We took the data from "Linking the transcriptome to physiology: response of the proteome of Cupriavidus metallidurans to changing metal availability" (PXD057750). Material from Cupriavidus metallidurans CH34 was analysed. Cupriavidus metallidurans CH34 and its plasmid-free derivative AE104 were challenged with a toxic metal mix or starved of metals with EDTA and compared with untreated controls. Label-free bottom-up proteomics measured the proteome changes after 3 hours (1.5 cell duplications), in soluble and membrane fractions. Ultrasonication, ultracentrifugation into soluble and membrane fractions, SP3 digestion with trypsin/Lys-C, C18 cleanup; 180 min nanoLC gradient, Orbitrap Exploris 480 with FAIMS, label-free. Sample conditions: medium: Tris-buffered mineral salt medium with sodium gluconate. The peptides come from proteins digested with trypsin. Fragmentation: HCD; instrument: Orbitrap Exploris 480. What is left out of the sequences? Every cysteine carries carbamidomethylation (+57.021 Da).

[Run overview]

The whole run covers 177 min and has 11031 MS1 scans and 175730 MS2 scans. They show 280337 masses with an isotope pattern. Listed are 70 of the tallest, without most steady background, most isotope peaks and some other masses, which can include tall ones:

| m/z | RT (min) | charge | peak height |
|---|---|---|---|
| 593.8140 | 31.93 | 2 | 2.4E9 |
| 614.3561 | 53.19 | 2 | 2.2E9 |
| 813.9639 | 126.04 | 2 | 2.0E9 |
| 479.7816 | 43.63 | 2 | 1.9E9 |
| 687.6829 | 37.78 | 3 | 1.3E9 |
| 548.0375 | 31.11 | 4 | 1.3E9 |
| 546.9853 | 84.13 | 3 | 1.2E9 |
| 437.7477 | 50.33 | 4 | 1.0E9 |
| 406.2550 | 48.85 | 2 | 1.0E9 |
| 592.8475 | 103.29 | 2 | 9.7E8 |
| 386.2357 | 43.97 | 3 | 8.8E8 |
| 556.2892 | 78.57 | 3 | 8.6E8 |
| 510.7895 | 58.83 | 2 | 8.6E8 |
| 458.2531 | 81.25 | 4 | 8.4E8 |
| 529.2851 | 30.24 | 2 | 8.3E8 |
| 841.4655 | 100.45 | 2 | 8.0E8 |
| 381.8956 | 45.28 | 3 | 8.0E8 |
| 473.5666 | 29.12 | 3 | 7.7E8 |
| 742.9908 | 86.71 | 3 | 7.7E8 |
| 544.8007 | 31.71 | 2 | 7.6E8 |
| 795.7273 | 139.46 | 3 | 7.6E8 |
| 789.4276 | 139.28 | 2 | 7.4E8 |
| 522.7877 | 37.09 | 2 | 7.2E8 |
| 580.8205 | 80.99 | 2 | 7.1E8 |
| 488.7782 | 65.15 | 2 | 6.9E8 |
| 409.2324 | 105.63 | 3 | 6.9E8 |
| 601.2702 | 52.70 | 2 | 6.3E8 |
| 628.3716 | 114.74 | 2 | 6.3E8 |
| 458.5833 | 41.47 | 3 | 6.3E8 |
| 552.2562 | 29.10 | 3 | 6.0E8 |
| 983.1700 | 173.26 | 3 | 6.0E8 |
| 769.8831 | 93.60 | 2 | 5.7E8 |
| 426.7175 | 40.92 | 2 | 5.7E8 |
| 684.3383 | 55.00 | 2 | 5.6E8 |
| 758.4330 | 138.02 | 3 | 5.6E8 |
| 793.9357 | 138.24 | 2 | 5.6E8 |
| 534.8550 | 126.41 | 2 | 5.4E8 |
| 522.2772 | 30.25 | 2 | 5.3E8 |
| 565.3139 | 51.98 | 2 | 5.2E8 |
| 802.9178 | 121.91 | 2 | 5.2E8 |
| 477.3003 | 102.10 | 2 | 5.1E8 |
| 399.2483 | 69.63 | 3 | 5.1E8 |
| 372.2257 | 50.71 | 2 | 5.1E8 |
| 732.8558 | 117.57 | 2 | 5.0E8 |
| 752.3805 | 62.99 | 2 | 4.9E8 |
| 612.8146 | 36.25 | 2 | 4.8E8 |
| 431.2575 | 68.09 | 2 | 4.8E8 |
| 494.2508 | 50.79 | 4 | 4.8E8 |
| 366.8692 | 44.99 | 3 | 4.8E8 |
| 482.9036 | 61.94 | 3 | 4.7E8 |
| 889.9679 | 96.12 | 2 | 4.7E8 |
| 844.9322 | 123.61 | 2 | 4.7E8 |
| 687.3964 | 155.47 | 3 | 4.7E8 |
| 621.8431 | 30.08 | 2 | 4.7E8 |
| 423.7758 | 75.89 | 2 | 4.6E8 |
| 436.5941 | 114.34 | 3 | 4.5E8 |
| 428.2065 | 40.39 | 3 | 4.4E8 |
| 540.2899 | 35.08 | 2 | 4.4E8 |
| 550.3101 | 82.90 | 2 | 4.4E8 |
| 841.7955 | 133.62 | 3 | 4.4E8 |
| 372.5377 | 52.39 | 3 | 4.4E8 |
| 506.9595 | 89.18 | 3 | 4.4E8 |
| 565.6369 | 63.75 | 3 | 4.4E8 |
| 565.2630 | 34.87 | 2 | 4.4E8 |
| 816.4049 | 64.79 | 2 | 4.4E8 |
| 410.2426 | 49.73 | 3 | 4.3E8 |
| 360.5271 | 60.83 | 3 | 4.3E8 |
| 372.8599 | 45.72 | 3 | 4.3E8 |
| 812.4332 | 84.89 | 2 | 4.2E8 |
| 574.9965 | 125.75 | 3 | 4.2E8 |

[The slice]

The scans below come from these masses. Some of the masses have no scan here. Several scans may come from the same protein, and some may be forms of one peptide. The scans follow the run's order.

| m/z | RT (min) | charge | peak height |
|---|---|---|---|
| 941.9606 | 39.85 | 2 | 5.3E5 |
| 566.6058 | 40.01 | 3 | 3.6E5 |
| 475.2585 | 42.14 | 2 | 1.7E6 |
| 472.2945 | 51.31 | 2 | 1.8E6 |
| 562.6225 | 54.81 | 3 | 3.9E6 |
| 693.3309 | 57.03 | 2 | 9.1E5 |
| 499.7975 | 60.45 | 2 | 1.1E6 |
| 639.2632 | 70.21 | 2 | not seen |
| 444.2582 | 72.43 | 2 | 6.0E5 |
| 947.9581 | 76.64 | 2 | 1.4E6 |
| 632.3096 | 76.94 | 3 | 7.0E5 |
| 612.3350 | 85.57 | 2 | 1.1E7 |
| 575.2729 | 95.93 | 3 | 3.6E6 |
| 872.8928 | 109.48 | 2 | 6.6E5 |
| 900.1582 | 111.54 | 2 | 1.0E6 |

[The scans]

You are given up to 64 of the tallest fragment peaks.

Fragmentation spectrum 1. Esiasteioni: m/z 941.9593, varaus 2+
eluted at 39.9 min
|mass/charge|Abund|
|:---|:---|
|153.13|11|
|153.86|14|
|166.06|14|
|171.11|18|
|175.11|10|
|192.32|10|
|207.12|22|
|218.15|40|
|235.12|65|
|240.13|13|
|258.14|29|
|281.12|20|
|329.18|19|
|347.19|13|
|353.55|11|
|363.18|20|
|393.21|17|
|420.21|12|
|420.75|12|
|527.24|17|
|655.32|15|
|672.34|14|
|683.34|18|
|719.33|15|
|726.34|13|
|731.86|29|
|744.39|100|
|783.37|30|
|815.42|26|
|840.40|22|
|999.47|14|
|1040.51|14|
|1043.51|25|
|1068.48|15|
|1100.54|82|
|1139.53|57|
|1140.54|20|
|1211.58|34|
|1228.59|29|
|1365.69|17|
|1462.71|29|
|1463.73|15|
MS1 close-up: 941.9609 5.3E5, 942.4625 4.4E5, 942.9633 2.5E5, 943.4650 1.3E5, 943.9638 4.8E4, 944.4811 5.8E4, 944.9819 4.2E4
Marked peaks: y2 +AK at 218.15, y3 +E at 347.19, y8 at 744.39, y9 +A at 815.42, y11 +PM at 1043.51, y12 +G at 1100.54, y13 +Q at 1228.59, y14^2+ +H at 683.34, y15 +P at 1462.71, y15^2+ at 731.86, b2 +VA at 171.11, b3 +S at 258.14, b6 +YPH at 655.32, b7 +Q at 783.37, b8 +G at 840.40, b10 +PM at 1068.48, b11 +A at 1139.53, b15^2+ at 719.33, y3-18 at 329.18, y13-17 at 1211.58, b3-18 at 240.13, PH-28 internal at 207.12, PH internal at 235.12, PHQ internal at 363.18
Proposed sequence: VASYPHQGPMAPGGSVEAK, probability 0.99

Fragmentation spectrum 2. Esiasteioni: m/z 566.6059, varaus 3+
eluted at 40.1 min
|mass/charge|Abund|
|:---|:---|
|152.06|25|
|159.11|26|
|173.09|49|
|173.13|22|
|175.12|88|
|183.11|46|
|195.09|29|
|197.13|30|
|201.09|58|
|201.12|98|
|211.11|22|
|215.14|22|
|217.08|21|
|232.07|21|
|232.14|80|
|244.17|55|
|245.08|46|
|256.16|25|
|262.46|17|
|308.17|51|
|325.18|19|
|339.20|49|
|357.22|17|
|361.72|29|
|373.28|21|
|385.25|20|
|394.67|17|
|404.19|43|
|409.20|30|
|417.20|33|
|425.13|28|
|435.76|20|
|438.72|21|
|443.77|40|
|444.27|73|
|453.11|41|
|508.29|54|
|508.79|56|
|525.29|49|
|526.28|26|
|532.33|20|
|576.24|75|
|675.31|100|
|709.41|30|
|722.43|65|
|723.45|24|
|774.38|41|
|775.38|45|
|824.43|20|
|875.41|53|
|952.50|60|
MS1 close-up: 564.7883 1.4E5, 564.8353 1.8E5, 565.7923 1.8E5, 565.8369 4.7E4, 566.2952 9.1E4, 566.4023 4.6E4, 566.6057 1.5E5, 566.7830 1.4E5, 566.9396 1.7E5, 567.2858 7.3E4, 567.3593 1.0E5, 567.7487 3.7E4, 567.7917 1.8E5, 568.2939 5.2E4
Marked peaks: y1 +R at 175.12, y5 at 525.29, y7 +AL at 709.41, y10 +GAD at 952.50, y11^2+ +V at 526.28, b2 +AE at 201.09, a2 at 173.09
Proposed sequence: AEACQSVGADALAAHAR, probability 0.90

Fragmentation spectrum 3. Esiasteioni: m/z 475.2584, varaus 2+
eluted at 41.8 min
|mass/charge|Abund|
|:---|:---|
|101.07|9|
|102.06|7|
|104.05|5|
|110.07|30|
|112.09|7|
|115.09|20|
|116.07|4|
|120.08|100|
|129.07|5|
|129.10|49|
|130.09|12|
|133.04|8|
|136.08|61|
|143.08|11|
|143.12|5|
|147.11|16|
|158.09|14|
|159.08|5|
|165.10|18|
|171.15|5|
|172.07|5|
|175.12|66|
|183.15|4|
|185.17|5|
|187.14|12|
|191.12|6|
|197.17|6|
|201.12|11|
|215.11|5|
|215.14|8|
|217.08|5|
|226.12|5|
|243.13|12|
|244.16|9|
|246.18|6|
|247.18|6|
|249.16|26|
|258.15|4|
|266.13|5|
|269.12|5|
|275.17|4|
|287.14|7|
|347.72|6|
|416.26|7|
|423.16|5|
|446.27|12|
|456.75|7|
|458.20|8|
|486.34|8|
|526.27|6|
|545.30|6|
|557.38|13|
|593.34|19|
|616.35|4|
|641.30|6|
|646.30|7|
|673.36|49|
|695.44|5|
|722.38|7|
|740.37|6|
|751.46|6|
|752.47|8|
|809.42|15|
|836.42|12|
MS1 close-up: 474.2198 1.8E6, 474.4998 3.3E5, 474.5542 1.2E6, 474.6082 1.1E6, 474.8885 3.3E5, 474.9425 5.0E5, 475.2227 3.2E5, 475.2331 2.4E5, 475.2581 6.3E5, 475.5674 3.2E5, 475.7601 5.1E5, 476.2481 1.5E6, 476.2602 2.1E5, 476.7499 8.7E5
Marked peaks: y1 +R at 175.12, y4 +GLA at 416.26, y5 +E at 545.30, y7 +GA at 673.36, y8 +Y at 836.42, y1-17 at 158.09, a2 at 249.16, immonium E at 102.06, immonium R-17 at 112.09, immonium Y at 136.08
Proposed sequence: LYGAEGLAR, probability 0.99
Further peaks fit a co-eluting peptide: AASEFGLTR, 2+, precursor 476.25. Ions: b2 at 143.08, y4 at 446.27, y5 at 593.34, y6 at 722.38, y7 at 809.42

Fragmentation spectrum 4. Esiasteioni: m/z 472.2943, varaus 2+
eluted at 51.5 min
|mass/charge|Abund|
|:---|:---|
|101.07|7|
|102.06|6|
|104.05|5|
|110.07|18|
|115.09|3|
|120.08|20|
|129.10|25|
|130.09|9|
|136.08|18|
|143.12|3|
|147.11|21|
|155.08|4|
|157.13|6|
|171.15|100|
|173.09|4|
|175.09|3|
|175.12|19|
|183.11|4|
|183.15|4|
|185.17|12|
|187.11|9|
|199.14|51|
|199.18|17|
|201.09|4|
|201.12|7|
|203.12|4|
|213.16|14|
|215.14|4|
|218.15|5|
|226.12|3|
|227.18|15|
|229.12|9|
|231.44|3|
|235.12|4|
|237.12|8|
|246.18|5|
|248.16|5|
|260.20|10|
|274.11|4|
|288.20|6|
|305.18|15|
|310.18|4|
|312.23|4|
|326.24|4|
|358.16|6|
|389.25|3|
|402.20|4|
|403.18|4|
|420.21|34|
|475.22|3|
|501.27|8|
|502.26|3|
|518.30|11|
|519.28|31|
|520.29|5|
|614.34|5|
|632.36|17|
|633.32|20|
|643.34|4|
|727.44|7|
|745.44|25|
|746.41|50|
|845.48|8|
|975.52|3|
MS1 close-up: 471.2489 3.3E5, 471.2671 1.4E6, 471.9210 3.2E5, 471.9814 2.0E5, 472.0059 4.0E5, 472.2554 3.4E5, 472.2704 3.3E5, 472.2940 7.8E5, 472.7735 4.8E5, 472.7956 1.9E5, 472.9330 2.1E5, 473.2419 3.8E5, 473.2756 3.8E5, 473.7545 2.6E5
Marked peaks: y1 +K at 147.11, y2 +T at 248.16, y3 +G at 305.18, y4 +N[+0.9840] at 420.21, y5 +V at 519.28, y6 +I at 632.36, y7 +I at 745.44, b2 +VV at 199.14, b3 +I at 312.23, y1-18 at 129.10, y1-17 at 130.09, y4-18 at 402.20, y4-17 at 403.18, y5-18 at 501.27, y7-18 at 727.44, a2 at 171.15, VI-28 internal at 185.17, II-28 internal at 199.18, VI internal at 213.16, II internal at 227.18, N[+0.9840]GT internal at 274.11, VII internal at 326.24
Proposed sequence: VVIIVN[+0.9840]GTK, probability 0.99

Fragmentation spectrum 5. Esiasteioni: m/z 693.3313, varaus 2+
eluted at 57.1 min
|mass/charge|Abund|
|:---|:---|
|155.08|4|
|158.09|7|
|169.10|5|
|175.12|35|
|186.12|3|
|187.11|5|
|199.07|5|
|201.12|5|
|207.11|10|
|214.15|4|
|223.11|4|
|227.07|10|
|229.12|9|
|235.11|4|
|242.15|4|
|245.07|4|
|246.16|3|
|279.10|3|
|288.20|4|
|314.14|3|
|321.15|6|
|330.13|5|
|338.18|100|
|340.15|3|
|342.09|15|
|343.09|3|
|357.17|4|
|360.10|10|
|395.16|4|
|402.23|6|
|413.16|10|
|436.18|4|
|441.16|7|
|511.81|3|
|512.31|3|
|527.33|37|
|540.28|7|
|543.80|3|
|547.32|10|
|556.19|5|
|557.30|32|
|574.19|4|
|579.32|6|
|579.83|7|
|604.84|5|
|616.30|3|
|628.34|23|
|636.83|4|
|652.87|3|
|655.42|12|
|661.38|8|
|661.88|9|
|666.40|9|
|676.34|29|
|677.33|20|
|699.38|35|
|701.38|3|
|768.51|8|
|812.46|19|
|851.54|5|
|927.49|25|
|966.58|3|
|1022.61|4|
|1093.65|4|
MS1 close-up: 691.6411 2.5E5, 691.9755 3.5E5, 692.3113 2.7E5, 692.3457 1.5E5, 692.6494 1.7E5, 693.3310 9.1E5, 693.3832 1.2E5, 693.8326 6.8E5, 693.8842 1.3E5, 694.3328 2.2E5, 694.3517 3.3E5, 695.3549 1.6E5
Marked peaks: y1 +R at 175.12, y5 at 557.30, y6 +A at 628.34, y7 +A at 699.38, y8 +L at 812.46, y9 +D at 927.49, b2 +ED at 245.07, b3 +D at 360.10, b5 +VD at 574.19, y1-17 at 158.09, y5-17 at 540.28, b2-18 at 227.07, b3-18 at 342.09, b4-18 at 441.16, b5-18 at 556.19
Proposed sequence: EDDVDLAAPGVER, probability 0.99

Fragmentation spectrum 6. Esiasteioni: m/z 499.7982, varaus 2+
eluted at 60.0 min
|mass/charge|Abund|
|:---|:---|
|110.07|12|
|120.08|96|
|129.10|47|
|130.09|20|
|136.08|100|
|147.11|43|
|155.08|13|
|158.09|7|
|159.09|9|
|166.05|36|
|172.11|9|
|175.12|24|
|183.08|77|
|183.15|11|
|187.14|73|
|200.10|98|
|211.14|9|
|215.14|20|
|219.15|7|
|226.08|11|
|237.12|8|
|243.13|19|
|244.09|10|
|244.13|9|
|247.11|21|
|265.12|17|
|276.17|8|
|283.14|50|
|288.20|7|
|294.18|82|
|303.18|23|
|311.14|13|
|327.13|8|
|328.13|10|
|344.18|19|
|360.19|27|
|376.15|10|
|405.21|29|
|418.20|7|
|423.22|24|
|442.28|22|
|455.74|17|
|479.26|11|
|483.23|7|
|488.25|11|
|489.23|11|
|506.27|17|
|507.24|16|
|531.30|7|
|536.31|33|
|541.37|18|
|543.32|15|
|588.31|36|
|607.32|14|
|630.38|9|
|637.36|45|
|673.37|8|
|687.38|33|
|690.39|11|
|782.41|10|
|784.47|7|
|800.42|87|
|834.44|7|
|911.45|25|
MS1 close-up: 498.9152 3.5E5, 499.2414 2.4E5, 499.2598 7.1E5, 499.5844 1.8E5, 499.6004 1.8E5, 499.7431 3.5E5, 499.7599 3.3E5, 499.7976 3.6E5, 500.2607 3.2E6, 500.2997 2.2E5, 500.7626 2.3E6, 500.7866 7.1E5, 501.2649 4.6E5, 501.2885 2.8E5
Marked peaks: y1 +K at 147.11, y5 at 541.37, y7 +QD at 784.47, b2 +TI at 215.14, y1-18 at 129.10, y1-17 at 130.09, a2 at 187.14
Proposed sequence: TIQDPLLAK, probability 0.90
Further peaks fit a co-eluting peptide: AQYTLEFK, 2+, precursor 500.26. Ions: b2 at 200.10, y2 at 294.18, y3 at 423.22, y4 at 536.31, y5 at 637.36, y6 at 800.42

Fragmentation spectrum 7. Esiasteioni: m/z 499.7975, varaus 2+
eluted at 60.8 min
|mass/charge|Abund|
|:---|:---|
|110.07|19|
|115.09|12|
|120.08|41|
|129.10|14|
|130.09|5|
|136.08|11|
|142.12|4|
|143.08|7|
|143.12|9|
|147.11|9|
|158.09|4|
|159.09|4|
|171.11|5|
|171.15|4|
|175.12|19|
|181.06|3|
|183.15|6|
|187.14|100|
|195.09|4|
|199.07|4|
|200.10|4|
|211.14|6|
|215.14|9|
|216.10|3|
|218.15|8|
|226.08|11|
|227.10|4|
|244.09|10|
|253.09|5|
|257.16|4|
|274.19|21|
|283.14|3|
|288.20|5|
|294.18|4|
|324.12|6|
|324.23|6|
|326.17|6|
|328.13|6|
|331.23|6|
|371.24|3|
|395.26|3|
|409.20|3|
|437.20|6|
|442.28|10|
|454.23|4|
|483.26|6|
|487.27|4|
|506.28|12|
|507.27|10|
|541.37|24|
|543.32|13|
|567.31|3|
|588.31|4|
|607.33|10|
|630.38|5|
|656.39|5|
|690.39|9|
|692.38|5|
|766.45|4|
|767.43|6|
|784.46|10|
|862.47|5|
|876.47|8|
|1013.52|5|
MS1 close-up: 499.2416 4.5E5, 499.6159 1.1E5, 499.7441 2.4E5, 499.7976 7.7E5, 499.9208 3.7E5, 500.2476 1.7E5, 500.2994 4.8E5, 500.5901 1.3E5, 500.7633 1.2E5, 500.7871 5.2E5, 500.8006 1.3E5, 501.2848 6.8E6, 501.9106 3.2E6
Same precursor as scan 6. Shared peaks include that scan's b2, y1, y5 and y7.
Marked peaks: y1 +K at 147.11, y2 +A at 218.15, y3 +L at 331.23, y5 +PL at 541.37, y6 +D at 656.39, y7 +Q at 784.46, b2 +TI at 215.14, y1-18 at 129.10, y1-17 at 130.09, y7-18 at 766.45, y7-17 at 767.43, b3-17 at 326.17, a2 at 187.14, PLL internal at 324.23, PLLA internal at 395.26, IQDP internal at 454.23
Proposed sequence: TIQDPLLAK, probability 0.99

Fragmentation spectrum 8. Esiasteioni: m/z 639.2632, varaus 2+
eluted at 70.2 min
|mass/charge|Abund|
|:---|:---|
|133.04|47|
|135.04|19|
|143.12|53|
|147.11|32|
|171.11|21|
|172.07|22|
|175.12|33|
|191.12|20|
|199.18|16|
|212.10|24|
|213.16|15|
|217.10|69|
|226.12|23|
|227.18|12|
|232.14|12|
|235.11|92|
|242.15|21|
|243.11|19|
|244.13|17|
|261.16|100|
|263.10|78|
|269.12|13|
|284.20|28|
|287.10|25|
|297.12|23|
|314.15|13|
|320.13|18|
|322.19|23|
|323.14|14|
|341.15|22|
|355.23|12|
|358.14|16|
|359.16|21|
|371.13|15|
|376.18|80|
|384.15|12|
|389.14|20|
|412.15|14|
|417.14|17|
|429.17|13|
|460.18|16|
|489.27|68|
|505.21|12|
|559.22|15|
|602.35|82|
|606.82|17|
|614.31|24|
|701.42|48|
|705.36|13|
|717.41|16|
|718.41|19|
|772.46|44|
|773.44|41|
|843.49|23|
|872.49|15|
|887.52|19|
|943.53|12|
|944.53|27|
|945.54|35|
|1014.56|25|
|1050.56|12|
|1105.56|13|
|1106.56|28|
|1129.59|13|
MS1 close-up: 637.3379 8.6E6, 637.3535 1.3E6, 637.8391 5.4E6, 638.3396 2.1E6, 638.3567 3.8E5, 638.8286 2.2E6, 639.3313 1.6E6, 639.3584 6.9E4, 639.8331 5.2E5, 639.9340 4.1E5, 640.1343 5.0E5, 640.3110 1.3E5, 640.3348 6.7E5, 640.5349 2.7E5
Marked peaks: nothing assigned
Proposed sequence: no confident match

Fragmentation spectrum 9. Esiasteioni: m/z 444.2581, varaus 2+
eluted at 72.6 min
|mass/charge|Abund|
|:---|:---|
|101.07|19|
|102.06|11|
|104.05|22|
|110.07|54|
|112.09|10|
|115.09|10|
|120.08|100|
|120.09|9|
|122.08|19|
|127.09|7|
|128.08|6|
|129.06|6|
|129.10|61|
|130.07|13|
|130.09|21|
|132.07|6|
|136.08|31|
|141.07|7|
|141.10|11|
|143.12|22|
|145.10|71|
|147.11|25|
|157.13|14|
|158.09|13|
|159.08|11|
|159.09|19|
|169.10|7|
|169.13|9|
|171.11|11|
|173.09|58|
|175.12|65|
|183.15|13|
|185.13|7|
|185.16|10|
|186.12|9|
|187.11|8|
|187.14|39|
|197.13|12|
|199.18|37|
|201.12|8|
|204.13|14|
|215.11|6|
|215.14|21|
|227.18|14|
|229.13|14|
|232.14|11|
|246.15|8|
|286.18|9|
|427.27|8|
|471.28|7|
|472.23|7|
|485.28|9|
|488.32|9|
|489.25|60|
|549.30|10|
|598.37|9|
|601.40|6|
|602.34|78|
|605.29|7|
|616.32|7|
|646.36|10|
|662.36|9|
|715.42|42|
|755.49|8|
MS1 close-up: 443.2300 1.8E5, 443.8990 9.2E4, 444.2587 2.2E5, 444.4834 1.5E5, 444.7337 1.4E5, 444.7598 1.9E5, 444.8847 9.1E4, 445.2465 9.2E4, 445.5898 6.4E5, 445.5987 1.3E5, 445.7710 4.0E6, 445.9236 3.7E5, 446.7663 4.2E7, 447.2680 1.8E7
Marked peaks: y1 +R at 175.12, y2 +A at 246.15, y4 +GW at 489.25, y5 +L at 602.34, y6 +I at 715.42, b2 +TA at 173.09, b3 +I at 286.18, y1-17 at 158.09, y2-17 at 229.13, y4-17 at 472.23, a2 at 145.10, immonium R-17 at 112.09, immonium W at 159.09
Proposed sequence: TAILGWAR, probability 0.98

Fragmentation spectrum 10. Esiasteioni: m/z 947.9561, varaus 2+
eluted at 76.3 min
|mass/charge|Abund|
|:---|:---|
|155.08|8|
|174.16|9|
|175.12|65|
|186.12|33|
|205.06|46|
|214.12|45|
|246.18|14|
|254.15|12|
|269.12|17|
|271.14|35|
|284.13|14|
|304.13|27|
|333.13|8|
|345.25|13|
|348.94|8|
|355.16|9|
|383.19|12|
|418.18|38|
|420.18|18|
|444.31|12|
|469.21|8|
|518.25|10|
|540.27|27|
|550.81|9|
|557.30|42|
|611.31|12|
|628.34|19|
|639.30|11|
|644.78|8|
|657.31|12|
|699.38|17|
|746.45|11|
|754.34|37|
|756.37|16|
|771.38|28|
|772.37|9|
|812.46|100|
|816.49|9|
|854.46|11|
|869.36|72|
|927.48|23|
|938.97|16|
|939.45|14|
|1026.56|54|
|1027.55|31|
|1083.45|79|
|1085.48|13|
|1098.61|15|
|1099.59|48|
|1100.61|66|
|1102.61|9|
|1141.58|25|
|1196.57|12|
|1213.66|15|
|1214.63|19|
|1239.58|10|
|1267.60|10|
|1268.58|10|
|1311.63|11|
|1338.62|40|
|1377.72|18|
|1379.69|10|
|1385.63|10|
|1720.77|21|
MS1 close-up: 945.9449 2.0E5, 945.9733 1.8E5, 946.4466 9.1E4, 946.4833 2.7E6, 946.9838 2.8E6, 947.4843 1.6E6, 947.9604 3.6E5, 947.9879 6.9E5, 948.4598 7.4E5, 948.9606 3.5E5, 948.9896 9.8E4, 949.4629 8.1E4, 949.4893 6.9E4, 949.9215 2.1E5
Relative to scan 5, the neutral mass is about 509.25 Da heavier. Shared peaks include scan 5's y1, y5, y6, y7, y8 and y9. Moved by the same mass: that scan's b2 to 754.34 (b6 here), b3 to 869.36 (b7 here), b5 to 1083.45 (b9 here).
Marked peaks: y1 +R at 175.12, y5 at 557.30, y6 +A at 628.34, y7 +A at 699.38, y8 +L at 812.46, y9 +D at 927.48, y10 +V at 1026.56, y11 +D at 1141.58, y13 +ED at 1385.63, y14^2+ +R at 771.38, b5 at 639.30, b6 +D at 754.34, b7 +D at 869.36, b9 +VD at 1083.45, b10 +L at 1196.57, b11 +A at 1267.60, b12 +A at 1338.62, b16 at 1720.77, y5-17 at 540.27, y6-17 at 611.31, y12-17 at 1239.58, precursor-17^2+ at 939.45, PG internal at 155.08, PGV internal at 254.15, PGVE internal at 383.19
Proposed sequence: [-17.0265]-QIEREDDVDLAAPGVER, probability 0.99
Further peaks fit a co-eluting peptide: NVGM[+15.9949]VYNPGEANSVVVVK, 2+, precursor 946.48. Ions: b2 at 214.12, y2 at 246.18, b3 at 271.14, y3 at 345.25, b4 at 418.18, y4 at 444.31, y11 at 1098.61

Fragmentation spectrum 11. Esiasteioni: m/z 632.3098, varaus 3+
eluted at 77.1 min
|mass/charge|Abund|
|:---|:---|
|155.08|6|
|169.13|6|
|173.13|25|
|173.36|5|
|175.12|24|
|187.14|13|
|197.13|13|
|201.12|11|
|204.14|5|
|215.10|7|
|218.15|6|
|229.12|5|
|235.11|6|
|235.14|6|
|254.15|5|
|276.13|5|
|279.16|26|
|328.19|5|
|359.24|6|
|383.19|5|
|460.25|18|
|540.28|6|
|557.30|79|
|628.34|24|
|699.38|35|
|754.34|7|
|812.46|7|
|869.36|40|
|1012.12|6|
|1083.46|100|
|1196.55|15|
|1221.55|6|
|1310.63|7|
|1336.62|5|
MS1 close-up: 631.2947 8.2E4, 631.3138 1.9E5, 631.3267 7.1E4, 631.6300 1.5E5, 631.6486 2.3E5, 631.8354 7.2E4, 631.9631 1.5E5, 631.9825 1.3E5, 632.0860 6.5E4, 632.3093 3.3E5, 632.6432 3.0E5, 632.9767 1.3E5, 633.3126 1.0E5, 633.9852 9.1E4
Same neutral mass as scan 10, at another charge. Shared peaks include scan 10's b7, b9, b10, y1, y5, y6, y7 and y8.
Marked peaks: y1 +R at 175.12, y4 +GVE at 460.25, y5 +P at 557.30, y5^2+ at 279.16, y6 +A at 628.34, y7 +A at 699.38, y8 +L at 812.46, b6 at 754.34, b7 +D at 869.36, b9 +VD at 1083.46, b10 +L at 1196.55, y5-17 at 540.28, a2 at 197.13, PG internal at 155.08, DL-28 internal at 201.12, DV internal at 215.10, DL internal at 229.12, PGV internal at 254.15, VDL internal at 328.19, PGVE internal at 383.19
Proposed sequence: [-17.0265]-QIEREDDVDLAAPGVER, probability 0.99

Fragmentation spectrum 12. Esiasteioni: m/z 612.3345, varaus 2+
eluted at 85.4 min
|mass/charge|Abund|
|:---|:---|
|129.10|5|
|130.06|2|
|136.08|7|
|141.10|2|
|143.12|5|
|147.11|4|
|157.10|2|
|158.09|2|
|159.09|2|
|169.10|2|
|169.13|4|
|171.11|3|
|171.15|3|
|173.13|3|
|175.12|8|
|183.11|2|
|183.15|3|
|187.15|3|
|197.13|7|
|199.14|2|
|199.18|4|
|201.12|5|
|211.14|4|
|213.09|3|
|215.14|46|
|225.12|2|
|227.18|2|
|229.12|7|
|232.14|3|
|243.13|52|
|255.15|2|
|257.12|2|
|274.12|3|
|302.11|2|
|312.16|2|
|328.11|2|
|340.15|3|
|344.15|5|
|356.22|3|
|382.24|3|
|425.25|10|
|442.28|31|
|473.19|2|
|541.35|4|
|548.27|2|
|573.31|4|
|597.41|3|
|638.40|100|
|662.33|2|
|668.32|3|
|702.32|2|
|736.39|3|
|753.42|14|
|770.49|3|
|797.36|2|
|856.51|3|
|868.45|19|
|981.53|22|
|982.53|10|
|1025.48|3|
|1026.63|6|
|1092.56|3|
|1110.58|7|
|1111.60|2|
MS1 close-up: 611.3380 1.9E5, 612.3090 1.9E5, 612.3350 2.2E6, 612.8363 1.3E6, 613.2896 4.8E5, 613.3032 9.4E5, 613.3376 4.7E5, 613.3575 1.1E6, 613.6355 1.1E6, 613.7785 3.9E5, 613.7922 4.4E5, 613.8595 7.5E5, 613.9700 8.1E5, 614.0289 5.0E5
Marked peaks: y1 +R at 175.12, y2 +G at 232.14, y4 +PL at 442.28, y5 +V at 541.35, y6 +P at 638.40, y7 +D at 753.42, y8 +D at 868.45, y9 +I at 981.53, y10 +E at 1110.58, b2 +IE at 243.13, b3 +I at 356.22, y1-17 at 158.09, y4-17 at 425.25, y10-18 at 1092.56, b2-18 at 225.12, a2 at 215.14, LG-28 internal at 143.12, PV-28 internal at 169.13, LG internal at 171.11, PL-28 internal at 183.15, PV internal at 197.13, ID-28 internal at 201.12, PL internal at 211.14, DP internal at 213.09, ID internal at 229.12, DPV internal at 312.16, DDP internal at 328.11, IDD internal at 344.15, EIDD internal at 473.19
Proposed sequence: IEIDDPVPLGR, probability 0.99

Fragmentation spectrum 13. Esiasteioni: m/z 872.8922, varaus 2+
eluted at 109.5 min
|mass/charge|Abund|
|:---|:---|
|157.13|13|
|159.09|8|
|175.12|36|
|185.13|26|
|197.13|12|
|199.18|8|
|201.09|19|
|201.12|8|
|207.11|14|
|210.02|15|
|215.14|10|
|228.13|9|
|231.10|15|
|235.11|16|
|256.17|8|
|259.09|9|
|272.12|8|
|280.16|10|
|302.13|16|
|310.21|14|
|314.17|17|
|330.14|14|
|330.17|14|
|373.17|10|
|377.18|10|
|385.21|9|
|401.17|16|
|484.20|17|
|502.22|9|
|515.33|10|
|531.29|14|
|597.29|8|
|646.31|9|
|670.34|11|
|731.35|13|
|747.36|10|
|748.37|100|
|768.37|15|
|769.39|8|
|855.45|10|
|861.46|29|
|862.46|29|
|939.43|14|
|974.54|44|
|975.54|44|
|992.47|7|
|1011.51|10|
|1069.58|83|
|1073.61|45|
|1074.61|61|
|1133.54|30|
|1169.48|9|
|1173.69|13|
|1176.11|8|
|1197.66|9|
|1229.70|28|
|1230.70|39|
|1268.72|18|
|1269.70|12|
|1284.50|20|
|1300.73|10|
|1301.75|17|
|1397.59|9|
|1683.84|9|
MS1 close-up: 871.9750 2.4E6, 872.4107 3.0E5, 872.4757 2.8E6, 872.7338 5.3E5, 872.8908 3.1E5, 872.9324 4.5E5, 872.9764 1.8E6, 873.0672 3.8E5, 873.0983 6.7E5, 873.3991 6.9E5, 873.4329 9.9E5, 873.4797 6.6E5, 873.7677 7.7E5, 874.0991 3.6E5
Marked peaks: y1 +R at 175.12, y6 at 768.37, y8 +GN at 939.43, y10 +DD at 1169.48, y11 +D at 1284.50, y12 +I at 1397.59, b2 +FS at 235.11, a2 at 207.11
Proposed sequence: FSLIDDDGNPFYGER, probability 0.90

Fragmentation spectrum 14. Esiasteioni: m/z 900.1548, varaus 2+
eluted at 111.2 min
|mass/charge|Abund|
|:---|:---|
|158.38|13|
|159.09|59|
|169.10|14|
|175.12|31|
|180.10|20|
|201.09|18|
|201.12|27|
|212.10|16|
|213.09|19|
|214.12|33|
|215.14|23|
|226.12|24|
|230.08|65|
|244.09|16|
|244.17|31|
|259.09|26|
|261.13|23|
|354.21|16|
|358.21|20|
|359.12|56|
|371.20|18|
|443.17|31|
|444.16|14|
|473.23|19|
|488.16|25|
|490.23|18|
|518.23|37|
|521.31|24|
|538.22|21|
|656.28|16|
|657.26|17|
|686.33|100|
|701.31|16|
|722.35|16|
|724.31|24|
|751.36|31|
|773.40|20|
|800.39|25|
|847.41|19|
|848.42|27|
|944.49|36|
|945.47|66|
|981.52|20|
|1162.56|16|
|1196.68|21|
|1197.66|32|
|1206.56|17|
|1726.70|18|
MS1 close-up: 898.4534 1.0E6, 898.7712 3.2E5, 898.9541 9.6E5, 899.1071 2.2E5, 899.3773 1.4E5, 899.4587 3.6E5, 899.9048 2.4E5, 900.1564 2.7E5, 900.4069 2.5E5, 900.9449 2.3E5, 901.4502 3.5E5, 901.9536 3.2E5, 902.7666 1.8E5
Marked peaks: nothing assigned
Proposed sequence: no confident match

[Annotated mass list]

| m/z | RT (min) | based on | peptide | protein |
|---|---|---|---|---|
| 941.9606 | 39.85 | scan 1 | VASYPHQGPMAPGGSVEAK | Multi-ubiquitin domain-containing protein (Q1LHZ6) |
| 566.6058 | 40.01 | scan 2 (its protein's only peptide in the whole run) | AEACQSVGADALAAHAR | fdsG (rests on one peptide) |
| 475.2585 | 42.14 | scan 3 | LYGAEGLAR | Dinucleotide-utilizing enzyme involved in molybdopterin and thiamine biosynthesis (Q1LK10) |
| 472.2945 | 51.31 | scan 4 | VVIIVN[+0.9840]GTK | Multi-ubiquitin domain-containing protein (Q1LHZ6) |
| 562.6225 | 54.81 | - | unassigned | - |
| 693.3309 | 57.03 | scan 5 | EDDVDLAAPGVER | Multi-ubiquitin domain-containing protein (Q1LHZ6) |
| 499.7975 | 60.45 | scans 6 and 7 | TIQDPLLAK | Dinucleotide-utilizing enzyme involved in molybdopterin and thiamine biosynthesis (Q1LK10) |
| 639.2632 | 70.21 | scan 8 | unassigned | - |
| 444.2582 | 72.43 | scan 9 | TAILGWAR | Dinucleotide-utilizing enzyme involved in molybdopterin and thiamine biosynthesis (Q1LK10) |
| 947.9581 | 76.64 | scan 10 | [-17.0265]-QIEREDDVDLAAPGVER | Multi-ubiquitin domain-containing protein (Q1LHZ6) |
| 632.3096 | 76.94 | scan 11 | [-17.0265]-QIEREDDVDLAAPGVER | Multi-ubiquitin domain-containing protein (Q1LHZ6) |
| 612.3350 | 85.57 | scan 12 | IEIDDPVPLGR | Multi-ubiquitin domain-containing protein (Q1LHZ6) |
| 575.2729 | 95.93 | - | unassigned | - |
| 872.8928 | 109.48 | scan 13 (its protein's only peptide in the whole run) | FSLIDDDGNPFYGER | papD (rests on one peptide) |
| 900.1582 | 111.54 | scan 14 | unassigned | - |

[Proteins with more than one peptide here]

- Scans 1, 4, 5, 10, 11 and 12: 5 peptides of Multi-ubiquitin domain-containing protein (Rmet_3358, Q1LHZ6). These scans cover residues 6-16, 113-129, 140-148 and 184-202 of its 215 residues.
- Scans 3, 6, 7 and 9: 3 peptides of Dinucleotide-utilizing enzyme involved in molybdopterin and thiamine biosynthesis (Rmet_2639, Q1LK10). These scans cover residues 55-63, 171-178 and 207-215 of its 302 residues.